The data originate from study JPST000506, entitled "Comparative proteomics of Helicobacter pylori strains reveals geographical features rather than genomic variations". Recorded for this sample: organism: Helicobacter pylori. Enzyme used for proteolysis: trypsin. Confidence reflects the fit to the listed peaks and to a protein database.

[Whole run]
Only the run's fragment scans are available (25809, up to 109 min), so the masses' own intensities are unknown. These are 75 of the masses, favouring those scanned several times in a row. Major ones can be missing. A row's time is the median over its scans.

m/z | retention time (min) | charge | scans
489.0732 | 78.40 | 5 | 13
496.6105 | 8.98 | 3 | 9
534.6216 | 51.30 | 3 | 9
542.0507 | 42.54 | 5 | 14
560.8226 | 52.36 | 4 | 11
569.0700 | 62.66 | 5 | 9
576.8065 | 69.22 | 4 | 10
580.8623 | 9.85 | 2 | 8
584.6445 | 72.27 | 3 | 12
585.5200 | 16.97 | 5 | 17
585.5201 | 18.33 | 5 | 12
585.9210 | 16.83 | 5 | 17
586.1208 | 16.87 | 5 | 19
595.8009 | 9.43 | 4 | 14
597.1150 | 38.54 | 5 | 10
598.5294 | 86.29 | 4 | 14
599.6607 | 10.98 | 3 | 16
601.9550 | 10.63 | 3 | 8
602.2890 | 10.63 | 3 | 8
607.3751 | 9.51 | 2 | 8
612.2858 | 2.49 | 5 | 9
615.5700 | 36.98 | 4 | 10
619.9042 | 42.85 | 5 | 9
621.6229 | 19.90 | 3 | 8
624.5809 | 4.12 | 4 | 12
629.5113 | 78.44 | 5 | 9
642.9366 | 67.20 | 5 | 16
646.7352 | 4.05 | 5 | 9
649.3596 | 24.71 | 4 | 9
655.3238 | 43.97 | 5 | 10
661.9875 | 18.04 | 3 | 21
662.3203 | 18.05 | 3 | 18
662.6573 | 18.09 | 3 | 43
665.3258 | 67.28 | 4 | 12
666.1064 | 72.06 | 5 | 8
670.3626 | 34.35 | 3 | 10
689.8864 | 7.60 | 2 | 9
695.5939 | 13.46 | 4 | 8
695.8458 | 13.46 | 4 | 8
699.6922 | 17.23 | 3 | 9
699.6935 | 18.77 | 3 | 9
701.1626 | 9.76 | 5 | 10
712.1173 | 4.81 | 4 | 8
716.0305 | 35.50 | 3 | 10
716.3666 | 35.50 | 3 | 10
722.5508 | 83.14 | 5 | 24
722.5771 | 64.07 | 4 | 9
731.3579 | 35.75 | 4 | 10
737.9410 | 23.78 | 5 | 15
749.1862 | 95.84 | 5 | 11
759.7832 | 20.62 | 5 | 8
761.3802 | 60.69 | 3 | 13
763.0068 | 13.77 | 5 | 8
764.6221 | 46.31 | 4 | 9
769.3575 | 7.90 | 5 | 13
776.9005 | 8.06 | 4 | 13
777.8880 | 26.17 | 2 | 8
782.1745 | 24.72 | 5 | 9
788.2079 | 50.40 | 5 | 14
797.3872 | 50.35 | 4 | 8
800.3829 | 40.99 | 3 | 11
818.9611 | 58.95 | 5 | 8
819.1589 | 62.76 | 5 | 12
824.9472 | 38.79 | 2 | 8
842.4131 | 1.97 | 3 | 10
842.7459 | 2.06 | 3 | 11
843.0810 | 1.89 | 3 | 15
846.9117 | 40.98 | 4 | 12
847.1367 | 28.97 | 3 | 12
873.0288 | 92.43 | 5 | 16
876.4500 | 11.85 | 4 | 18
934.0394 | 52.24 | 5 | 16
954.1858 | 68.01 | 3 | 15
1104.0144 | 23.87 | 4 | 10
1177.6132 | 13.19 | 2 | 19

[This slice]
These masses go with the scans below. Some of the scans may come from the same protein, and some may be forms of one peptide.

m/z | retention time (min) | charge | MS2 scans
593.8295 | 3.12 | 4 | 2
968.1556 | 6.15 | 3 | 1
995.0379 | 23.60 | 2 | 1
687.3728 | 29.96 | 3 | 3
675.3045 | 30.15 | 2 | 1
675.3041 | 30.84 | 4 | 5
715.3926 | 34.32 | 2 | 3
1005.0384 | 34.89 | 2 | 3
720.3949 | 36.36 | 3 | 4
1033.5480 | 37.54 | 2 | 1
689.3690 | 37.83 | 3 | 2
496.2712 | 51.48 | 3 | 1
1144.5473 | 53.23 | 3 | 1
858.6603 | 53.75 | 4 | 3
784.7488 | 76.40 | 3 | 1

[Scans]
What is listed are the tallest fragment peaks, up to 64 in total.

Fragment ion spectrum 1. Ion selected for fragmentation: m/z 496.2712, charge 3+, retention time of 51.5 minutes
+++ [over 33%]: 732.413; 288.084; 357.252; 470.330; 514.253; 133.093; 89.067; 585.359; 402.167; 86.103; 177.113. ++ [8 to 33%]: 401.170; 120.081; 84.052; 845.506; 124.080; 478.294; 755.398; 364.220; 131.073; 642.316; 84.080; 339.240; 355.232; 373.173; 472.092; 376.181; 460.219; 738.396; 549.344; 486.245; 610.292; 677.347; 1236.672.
Possible sequences:
* (+57.02)-DDIIQIFDLPLK (likely)
Source protein: DnaJ domain-containing protein (HGK51_02150, A0ABD7CBY8), if the peptide is right
Assignments:
* 357.25 = y3
* 470.33 = y4
* 585.36 = y5
* 845.51 = y7
* 288.08 = b2
* 401.17 = b3
* 514.25 = b4
* 642.32 = b5
* 755.40 = b6
* 339.24 = y3-H2O
* 478.29 = y8-H2O^2+
* 373.17 = a3
* 84.08 = imm K-NH3
* 120.08 = imm F

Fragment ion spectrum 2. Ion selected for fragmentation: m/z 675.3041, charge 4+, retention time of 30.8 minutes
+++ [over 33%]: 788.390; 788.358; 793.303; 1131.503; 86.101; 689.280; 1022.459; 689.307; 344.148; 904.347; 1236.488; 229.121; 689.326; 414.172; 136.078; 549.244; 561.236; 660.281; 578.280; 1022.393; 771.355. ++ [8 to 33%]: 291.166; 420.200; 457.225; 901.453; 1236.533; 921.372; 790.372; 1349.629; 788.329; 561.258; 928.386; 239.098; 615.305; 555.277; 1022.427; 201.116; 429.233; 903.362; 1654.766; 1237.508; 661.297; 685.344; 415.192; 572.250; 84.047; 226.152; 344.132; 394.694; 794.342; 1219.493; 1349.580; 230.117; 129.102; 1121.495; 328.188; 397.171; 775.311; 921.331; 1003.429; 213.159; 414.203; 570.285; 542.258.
Possible sequences:
* (+57.02)-MGLC(+57.02)FQVLDDIIDVTQDEEESGK (unlikely)
Source protein: Polyprenyl synthetase family protein (HGK51_04505, A0ABD7CD91), if the peptide is right
Assignments:
* 291.17 = y3
* 549.24 = y5
* 397.17 = y7^2+
* 921.37 = y8
* 1022.43 = y9
* 561.26 = y10^2+
* 794.34 = b6
* 1121.50 = b9
* 1236.53 = b10
* 1349.63 = b11
* 129.10 = y1-H2O
* 660.28 = y6-H2O
* 775.31 = y7-H2O
* 903.36 = y8-H2O
* 904.35 = y8-NH3
* 1219.49 = b10-NH3

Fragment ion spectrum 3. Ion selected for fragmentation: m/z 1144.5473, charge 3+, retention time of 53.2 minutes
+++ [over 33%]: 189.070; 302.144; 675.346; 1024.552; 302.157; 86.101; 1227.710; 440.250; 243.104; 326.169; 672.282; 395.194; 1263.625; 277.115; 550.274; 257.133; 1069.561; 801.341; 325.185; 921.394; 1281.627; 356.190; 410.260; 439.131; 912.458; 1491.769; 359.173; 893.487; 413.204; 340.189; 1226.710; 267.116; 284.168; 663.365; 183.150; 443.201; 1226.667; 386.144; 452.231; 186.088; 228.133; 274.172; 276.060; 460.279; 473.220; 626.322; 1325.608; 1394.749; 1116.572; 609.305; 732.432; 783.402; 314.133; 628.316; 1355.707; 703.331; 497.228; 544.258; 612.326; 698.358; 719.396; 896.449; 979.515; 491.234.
Possible sequences:
* GMILGQALDC(+57.02)YFENTPLNLEQLTFLHEHK (probable)
Source protein: Polyprenyl synthetase family protein (HGK51_04505, A0ABD7CD91)
Assignments:
* 284.17 = y2
* 550.27 = y4
* 663.37 = y5
* 1024.55 = y8
* 1394.75 = y11
* 189.07 = b2
* 302.16 = b3
* 1263.63 = y10-H2O
* 1491.77 = y12-NH3

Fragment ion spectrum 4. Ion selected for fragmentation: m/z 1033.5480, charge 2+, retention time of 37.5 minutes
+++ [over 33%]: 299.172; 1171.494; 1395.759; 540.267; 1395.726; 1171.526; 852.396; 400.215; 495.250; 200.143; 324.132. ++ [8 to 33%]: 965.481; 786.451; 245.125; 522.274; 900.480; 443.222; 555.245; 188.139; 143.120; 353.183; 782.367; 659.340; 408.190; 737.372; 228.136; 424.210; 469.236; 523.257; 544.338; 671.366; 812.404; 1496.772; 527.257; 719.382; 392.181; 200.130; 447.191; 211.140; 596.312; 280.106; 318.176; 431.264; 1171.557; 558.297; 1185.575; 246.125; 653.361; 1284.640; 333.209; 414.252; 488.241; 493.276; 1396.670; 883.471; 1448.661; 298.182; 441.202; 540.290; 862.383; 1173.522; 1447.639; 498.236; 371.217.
Possible sequences:
* (+57.02)-LQTSAIPLSYYLDILGNK (possible)
Source protein: Hop family outer membrane protein HopF (hopF, A0A7K1NYD2), if the peptide is right
Assignments:
* 318.18 = y3
* 431.26 = y4
* 544.34 = y5
* 1395.76 = y12
* 299.17 = b2
* 400.22 = b3
* 558.30 = b5
* 671.37 = b6
* 469.24 = b4-H2O
* 540.27 = b5-H2O
* 653.36 = b6-H2O
* 143.12 = a1
* 392.18 = int(YLD)
* 555.25 = int(YYLD)

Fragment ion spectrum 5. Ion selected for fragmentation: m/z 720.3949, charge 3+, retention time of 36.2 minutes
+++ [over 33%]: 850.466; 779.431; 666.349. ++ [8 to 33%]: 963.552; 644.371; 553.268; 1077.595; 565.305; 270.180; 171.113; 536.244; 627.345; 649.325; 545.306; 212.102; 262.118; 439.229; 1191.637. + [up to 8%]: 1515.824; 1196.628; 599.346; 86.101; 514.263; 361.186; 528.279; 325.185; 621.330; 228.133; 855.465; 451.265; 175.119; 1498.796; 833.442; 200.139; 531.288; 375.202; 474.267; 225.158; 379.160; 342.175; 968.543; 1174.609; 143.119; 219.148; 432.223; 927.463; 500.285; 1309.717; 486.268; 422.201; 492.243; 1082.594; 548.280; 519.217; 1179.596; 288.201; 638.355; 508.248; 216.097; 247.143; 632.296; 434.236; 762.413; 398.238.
Possible sequences:
* VAVFNLPNLNNLAITNYIR (possible)
* VAVFNLPNLNNLAITNYLR (possible)
Source protein: Cag pathogenicity island protein (cagA, Q8KZI6)
Assignments (best match):
* 175.12 = y1
* 288.20 = y2
* 451.27 = y3
* 565.31 = y4
* 666.35 = y5
* 779.43 = y6
* 850.47 = y7
* 963.55 = y8
* 1077.60 = y9
* 1191.64 = y10
* 1515.82 = y13
* 171.11 = b2
* 270.18 = b3
* 531.29 = b5
* 644.37 = b6
* 855.47 = b8
* 968.54 = b9
* 1082.59 = b10
* 1196.63 = b11
* 1309.72 = b12
* 434.24 = y3-NH3
* 548.28 = y4-NH3
* 649.33 = y5-NH3
* 762.41 = y6-NH3
* 833.44 = y7-NH3
* 1174.61 = y10-NH3
* 1498.80 = y13-NH3
* 514.26 = b5-NH3
* 627.35 = b6-NH3
* 1179.60 = b11-NH3
* 143.12 = a2
* 200.14 = int(NL-CO)
* 212.10 = int(PN)
* 216.10 = int(TN)
* 219.15 = int(VF-CO)
* 228.13 = int(NL)
* 247.14 = int(VF)
* 262.12 = int(FN)
* 325.19 = int(NLP)
* 342.18 = int(NLN)
* 361.19 = int(VFN)
* 375.20 = int(FNL)
* 379.16 = int(TNY)
* 432.22 = int(AVFN)
* 439.23 = int(NLPN)
* 474.27 = int(VFNL)
* 492.24 = int(ITNY)
* 553.27 = int(PNLNN)

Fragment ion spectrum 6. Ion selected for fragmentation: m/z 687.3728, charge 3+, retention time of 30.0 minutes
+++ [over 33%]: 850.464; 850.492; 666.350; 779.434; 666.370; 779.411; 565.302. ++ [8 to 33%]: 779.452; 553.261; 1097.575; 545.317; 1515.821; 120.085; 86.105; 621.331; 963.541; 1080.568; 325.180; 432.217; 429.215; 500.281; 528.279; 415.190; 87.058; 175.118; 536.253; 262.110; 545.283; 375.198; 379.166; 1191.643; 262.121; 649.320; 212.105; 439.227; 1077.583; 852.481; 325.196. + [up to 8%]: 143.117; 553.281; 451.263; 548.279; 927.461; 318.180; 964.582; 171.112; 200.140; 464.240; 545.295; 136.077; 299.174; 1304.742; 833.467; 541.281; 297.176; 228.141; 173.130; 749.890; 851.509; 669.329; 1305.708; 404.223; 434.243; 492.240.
Possible sequences:
* AVFNLPNLNNLAITNYIR (possible)
* AVFNLPNLNNLAITNYLR (possible)
Source protein: Cag pathogenicity island protein (cagA, Q8KZI6)
Assignments (best match):
* 175.12 = y1
* 451.26 = y3
* 565.30 = y4
* 666.35 = y5
* 779.43 = y6
* 850.49 = y7
* 1191.64 = y10
* 1304.74 = y11
* 1515.82 = y13
* 171.11 = b2
* 318.18 = b3
* 432.22 = b4
* 545.32 = b5
* 1097.58 = b10
* 434.24 = y3-NH3
* 548.28 = y4-NH3
* 649.32 = y5-NH3
* 833.47 = y7-NH3
* 749.89 = y13-NH3^2+
* 415.19 = b4-NH3
* 528.28 = b5-NH3
* 1080.57 = b10-NH3
* 143.12 = a2
* 375.20 = int(FNL)
* 439.23 = int(NLPN)
* 492.24 = int(ITNY)
* 136.08 = imm Y

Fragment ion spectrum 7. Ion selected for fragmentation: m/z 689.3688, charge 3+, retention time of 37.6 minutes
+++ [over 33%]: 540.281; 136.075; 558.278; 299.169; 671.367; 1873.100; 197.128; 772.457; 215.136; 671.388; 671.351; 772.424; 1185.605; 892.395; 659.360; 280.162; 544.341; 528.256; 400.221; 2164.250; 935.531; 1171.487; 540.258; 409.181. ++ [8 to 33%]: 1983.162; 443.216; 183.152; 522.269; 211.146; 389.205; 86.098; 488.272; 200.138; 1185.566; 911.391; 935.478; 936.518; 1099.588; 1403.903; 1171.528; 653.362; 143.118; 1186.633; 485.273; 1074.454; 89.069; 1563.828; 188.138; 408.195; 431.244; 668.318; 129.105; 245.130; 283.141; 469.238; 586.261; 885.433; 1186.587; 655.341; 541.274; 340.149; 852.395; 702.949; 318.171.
Possible sequences:
* (+57.02)-LQTSAIPLSYYLDILGNK (likely)
Source protein: Hop family outer membrane protein HopF (hopF, A0A7K1NYD2), if the peptide is right
Assignments:
* 318.17 = y3
* 544.34 = y5
* 659.36 = y6
* 772.46 = y7
* 935.53 = y8
* 1185.61 = y10
* 299.17 = b2
* 400.22 = b3
* 558.28 = b5
* 671.37 = b6
* 541.27 = y9-NH3^2+
* 469.24 = b4-H2O
* 540.28 = b5-H2O
* 653.36 = b6-H2O
* 143.12 = a1
* 86.10 = imm L/I
* 136.08 = imm Y

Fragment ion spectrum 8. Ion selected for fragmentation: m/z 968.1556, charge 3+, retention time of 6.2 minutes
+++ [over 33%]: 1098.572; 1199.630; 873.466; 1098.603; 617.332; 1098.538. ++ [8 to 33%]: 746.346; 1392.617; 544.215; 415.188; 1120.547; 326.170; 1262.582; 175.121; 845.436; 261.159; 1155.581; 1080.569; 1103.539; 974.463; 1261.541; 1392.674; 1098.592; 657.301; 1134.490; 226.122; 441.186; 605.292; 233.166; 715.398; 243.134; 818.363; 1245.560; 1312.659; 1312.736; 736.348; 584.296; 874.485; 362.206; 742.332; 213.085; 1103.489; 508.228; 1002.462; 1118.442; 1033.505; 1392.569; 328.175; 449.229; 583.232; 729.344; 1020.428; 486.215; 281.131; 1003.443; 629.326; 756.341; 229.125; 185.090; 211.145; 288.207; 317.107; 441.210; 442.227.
Possible sequences:
* IFESQMLN(+0.98)GEIEVVLTPQGTLAENLR (likely)
Source protein: Succinyl-CoA:3-ketoacid coenzyme A transferase subunit A (scoA, Q9ZLE3), if the peptide is right
Assignments:
* 175.12 = y1
* 288.21 = y2
* 715.40 = y6
* 873.47 = y8
* 1098.59 = y10
* 1199.63 = y11
* 1312.74 = y12
* 261.16 = b2
* 605.29 = b5
* 736.35 = b6
* 1392.62 = b12
* 1080.57 = y10-H2O
* 1312.66 = y24-H2O^2+
* 1003.44 = b9-H2O
* 1245.56 = b11-H2O
* 233.17 = a2
* 362.21 = a3

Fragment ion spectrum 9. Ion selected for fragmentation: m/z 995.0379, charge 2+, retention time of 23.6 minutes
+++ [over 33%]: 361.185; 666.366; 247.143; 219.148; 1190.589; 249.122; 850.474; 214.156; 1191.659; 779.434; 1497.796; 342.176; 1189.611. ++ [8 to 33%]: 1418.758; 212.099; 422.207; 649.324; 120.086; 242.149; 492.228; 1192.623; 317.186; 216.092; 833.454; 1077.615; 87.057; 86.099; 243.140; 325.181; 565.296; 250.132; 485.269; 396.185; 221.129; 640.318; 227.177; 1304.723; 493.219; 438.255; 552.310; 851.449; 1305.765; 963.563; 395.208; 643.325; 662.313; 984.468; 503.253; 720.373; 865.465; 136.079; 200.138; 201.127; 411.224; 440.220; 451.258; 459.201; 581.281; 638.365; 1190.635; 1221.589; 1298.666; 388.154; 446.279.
Possible sequences:
* VFNLPNLNNLAITNYIR (possible)
* VFNLPNLNNLAITNYLR (possible)
Source protein: Cag pathogenicity island protein (cagA, Q8KZI6)
Assignments (best match):
* 451.26 = y3
* 565.30 = y4
* 666.37 = y5
* 779.43 = y6
* 850.47 = y7
* 963.56 = y8
* 1077.62 = y9
* 1191.66 = y10
* 1304.72 = y11
* 1418.76 = y12
* 247.14 = b2
* 361.19 = b3
* 649.32 = y5-NH3
* 833.45 = y7-NH3
* 1497.80 = y13-H2O
* 1192.62 = b11-H2O
* 219.15 = a2
* 342.18 = int(NLN)
* 86.10 = imm L/I

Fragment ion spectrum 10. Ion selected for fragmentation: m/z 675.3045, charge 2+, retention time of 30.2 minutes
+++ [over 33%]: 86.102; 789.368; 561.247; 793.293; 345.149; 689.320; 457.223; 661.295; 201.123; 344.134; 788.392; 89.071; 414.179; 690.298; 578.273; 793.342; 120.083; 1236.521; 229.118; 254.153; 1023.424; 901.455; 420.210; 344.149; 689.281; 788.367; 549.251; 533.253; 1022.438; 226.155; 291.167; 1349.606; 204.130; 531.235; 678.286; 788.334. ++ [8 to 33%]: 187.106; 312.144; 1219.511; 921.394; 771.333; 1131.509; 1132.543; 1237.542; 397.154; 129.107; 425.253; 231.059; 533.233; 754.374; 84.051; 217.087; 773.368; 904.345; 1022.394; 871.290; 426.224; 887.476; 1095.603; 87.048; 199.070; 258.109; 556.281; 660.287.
Possible sequences:
* IDVTQDEEESGK (probable)
Source protein: Polyprenyl synthetase family protein (HGK51_04505, A0ABD7CD91)
Assignments:
* 204.13 = y2
* 291.17 = y3
* 420.21 = y4
* 549.25 = y5
* 678.29 = y6
* 921.39 = y8
* 1022.44 = y9
* 561.25 = y10^2+
* 1236.52 = y11
* 229.12 = b2
* 187.11 = y2-NH3
* 531.24 = y5-H2O
* 660.29 = y6-H2O
* 904.35 = y8-NH3
* 1219.51 = y11-NH3
* 201.12 = a2
* 1349.61 = parent

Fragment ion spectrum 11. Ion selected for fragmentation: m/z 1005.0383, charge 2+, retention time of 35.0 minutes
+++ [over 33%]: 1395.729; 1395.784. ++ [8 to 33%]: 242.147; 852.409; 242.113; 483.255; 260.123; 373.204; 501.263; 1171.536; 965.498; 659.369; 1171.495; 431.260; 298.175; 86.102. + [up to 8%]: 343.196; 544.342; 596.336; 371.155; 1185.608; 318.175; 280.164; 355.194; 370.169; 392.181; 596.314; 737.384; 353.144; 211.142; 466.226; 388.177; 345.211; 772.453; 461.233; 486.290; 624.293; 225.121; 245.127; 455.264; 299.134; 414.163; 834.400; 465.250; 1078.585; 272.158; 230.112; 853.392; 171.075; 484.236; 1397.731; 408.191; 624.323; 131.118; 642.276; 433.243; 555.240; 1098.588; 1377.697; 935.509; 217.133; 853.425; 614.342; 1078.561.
Possible sequences:
* LQTSAIPLSYYLDILGNK (confident)
Source protein: Hop family outer membrane protein HopF (hopF, A0A7K1NYD2)
Assignments:
* 318.18 = y3
* 431.26 = y4
* 544.34 = y5
* 659.37 = y6
* 772.45 = y7
* 935.51 = y8
* 1098.59 = y9
* 1185.61 = y10
* 1395.73 = y12
* 242.15 = b2
* 343.20 = b3
* 501.26 = b5
* 614.34 = b6
* 225.12 = b2-NH3
* 483.26 = b5-H2O
* 484.24 = b5-NH3
* 596.34 = b6-H2O
* 211.14 = int(IP)
* 230.11 = int(QT)
* 242.11 = int(TSA-H2O)
* 260.12 = int(TSA)
* 272.16 = int(SAI)
* 280.16 = int(PLS-H2O)
* 298.18 = int(PLS)
* 373.20 = int(TSAI)
* 392.18 = int(YLD)
* 414.16 = int(SYY)
* 461.23 = int(PLSY)
* 555.24 = int(YYLD)
* 737.38 = int(PLSYYL)

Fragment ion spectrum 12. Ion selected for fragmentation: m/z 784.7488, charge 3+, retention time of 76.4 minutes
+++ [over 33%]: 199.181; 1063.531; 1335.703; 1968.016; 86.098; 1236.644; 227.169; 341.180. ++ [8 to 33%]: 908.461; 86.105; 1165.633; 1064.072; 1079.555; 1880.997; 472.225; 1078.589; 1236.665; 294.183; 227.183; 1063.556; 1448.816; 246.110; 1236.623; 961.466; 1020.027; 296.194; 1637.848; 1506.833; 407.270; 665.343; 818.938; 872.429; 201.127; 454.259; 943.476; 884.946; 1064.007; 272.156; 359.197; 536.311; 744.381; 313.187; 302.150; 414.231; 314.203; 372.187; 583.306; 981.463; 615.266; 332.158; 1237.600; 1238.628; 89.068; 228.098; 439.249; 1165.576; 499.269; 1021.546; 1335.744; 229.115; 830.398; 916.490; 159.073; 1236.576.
Possible sequences:
* LISASLMMGLVASGIKDEELFK (confident)
Source protein: a variant or close relative of Polyprenyl synthetase family protein (HGK51_04505, A0ABD7CD91)
Assignments:
* 294.18 = y2
* 407.27 = y3
* 536.31 = y4
* 665.34 = y5
* 908.46 = y7
* 1021.55 = y8
* 1078.59 = y9
* 1165.63 = y10
* 583.31 = y10^2+
* 1236.64 = y11
* 1335.70 = y12
* 1448.82 = y13
* 818.94 = y15^2+
* 1881.00 = y17
* 1968.02 = y18
* 1020.03 = y19^2+
* 1063.56 = y20^2+
* 314.20 = b3
* 296.19 = b3-H2O
* 454.26 = b5-H2O
* 199.18 = a2
* 228.10 = int(SAS-H2O)
* 246.11 = int(SAS)
* 86.10 = imm L/I

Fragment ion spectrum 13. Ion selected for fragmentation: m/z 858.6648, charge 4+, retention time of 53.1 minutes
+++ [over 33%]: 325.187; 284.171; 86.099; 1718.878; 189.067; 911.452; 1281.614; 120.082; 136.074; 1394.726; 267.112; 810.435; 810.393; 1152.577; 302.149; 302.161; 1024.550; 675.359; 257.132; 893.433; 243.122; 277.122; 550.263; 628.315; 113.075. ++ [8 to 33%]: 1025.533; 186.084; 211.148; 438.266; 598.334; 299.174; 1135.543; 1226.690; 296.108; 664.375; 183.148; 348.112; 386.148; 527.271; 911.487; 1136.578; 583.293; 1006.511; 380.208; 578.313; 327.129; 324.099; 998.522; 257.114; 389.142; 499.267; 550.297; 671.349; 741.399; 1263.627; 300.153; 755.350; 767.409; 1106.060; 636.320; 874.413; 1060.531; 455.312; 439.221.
Same neutral mass as scan 3, at another charge and at about the same time. Shared peaks include that scan's b2, b3, y2, y4, y8 and y11.
Possible sequences:
* GMILGQALDC(+57.02)YFENTPLNLEQLTFLHEHK (probable)
Source protein: Polyprenyl synthetase family protein (HGK51_04505, A0ABD7CD91)
Assignments:
* 284.17 = y2
* 550.26 = y4
* 810.44 = y6
* 911.49 = y7
* 1024.55 = y8
* 1394.73 = y11
* 1718.88 = y14
* 189.07 = b2
* 302.15 = b3
* 671.35 = b7
* 1263.63 = y10-H2O
* 583.29 = b6-NH3
* 767.41 = b8-NH3
* 300.15 = int(ALD)
* 389.14 = int(LDC(+57.02))
* 438.27 = int(PLNL)
* 86.10 = imm L/I
* 120.08 = imm F
* 136.07 = imm Y

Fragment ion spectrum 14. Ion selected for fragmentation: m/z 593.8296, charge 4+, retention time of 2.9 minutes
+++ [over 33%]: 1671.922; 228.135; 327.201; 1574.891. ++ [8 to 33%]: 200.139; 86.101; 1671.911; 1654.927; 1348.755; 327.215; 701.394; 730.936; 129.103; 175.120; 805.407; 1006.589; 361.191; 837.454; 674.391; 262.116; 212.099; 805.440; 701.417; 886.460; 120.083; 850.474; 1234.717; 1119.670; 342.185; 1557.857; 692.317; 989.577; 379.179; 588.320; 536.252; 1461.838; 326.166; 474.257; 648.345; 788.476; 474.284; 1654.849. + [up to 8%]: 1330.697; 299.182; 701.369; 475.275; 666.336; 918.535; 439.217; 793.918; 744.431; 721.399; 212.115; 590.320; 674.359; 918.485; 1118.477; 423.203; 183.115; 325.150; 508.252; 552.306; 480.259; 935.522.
Possible sequences:
* (+57.02)-VAVFNLPNLNNLAITNYIRR (unlikely)
* (+57.02)-VAVFNLPNLNNLAITNYLRR (unlikely)
Source protein: Cag pathogenicity island protein (cagA, Q8KZI6), if the peptide is right
Assignments (best match):
* 175.12 = y1
* 721.40 = y5
* 1006.59 = y8
* 1119.67 = y9
* 674.39 = y11^2+
* 730.94 = y12^2+
* 1574.89 = y13
* 1671.92 = y14
* 228.14 = b2
* 327.20 = b3
* 588.32 = b5
* 701.39 = b6
* 805.44 = y6-NH3
* 918.54 = y7-NH3
* 989.58 = y8-NH3
* 1330.70 = y11-NH3
* 1557.86 = y13-NH3
* 1654.93 = y14-NH3
* 1348.76 = b12-H2O
* 129.10 = a1
* 200.14 = a2
* 361.19 = int(VFN)
* 120.08 = imm F

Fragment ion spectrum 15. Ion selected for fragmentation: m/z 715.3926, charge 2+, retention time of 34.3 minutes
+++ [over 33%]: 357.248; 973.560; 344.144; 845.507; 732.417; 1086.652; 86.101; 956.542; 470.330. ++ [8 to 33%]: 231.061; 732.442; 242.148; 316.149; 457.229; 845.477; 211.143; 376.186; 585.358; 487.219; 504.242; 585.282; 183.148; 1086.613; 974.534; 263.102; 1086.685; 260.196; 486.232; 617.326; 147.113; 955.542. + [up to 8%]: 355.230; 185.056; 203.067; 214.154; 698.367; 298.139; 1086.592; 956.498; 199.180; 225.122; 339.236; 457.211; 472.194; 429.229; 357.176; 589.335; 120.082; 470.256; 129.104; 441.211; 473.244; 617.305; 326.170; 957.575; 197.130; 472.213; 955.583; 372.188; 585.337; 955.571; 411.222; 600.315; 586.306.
Possible sequences:
* DDIIQIFDLPLK (confident)
Source protein: DnaJ domain-containing protein (HGK51_02150, A0ABD7CBY8)
Assignments:
* 147.11 = y1
* 260.20 = y2
* 357.25 = y3
* 470.33 = y4
* 585.36 = y5
* 732.42 = y6
* 845.51 = y7
* 973.56 = y8
* 1086.65 = y9
* 231.06 = b2
* 344.14 = b3
* 457.23 = b4
* 585.28 = b5
* 698.37 = b6
* 339.24 = y3-H2O
* 955.57 = y8-H2O
* 956.54 = y8-NH3
* 203.07 = a2
* 316.15 = a3
* 429.23 = a4
* 183.15 = int(LP-CO)
* 211.14 = int(LP)
* 214.15 = int(IQ-CO)
* 242.15 = int(IQ)
* 263.10 = int(FD)
* 326.17 = int(DLP)
* 355.23 = int(IIQ)
* 376.19 = int(IFD)
* 470.26 = int(DIIQ)
* 504.24 = int(QIFD)
* 120.08 = imm F

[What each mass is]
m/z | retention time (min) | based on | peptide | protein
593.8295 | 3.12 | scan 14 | (+57.02)-VAVFNLPNLNNLAITNYIRR (only a guess) | cagA, if the peptide is right
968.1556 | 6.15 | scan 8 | IFESQMLN(+0.98)GEIEVVLTPQGTLAENLR (uncertain) | scoA, if the peptide is right
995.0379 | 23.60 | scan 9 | VFNLPNLNNLAITNYIR (I or L uncertain) | cagA
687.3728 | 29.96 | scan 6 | AVFNLPNLNNLAITNYIR (I or L uncertain) | cagA
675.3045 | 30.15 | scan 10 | IDVTQDEEESGK | Polyprenyl synthetase family protein (A0ABD7CD91)
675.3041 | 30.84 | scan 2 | (+57.02)-MGLC(+57.02)FQVLDDIIDVTQDEEESGK (only a guess) | Polyprenyl synthetase family protein (A0ABD7CD91), if the peptide is right
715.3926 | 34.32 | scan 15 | DDIIQIFDLPLK | DnaJ domain-containing protein (A0ABD7CBY8)
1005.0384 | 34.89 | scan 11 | LQTSAIPLSYYLDILGNK | hopF
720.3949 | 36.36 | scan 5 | VAVFNLPNLNNLAITNYIR (I or L uncertain) | cagA
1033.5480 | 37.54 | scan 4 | (+57.02)-LQTSAIPLSYYLDILGNK (only a guess) | hopF, if the peptide is right
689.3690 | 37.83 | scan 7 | (+57.02)-LQTSAIPLSYYLDILGNK (uncertain) | hopF, if the peptide is right
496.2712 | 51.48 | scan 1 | (+57.02)-DDIIQIFDLPLK (uncertain) | DnaJ domain-containing protein (A0ABD7CBY8), if the peptide is right
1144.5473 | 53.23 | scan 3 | GMILGQALDC(+57.02)YFENTPLNLEQLTFLHEHK | Polyprenyl synthetase family protein (A0ABD7CD91)
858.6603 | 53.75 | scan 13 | GMILGQALDC(+57.02)YFENTPLNLEQLTFLHEHK | Polyprenyl synthetase family protein (A0ABD7CD91)
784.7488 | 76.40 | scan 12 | LISASLMMGLVASGIKDEELFK | a variant or close relative of Polyprenyl synthetase family protein (A0ABD7CD91)

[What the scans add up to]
- Scans 3, 10, 12 and 13: 3 peptides of Polyprenyl synthetase family protein (HGK51_04505, A0ABD7CD91) or of its close relatives. Scan 2 may belong here too.
- Scans 5, 6 and 9: 3 peptides of Cag pathogenicity island protein (cagA, Q8KZI6). These scans cover residues 536-554 of its 1172 residues. Scan 14 may belong here too.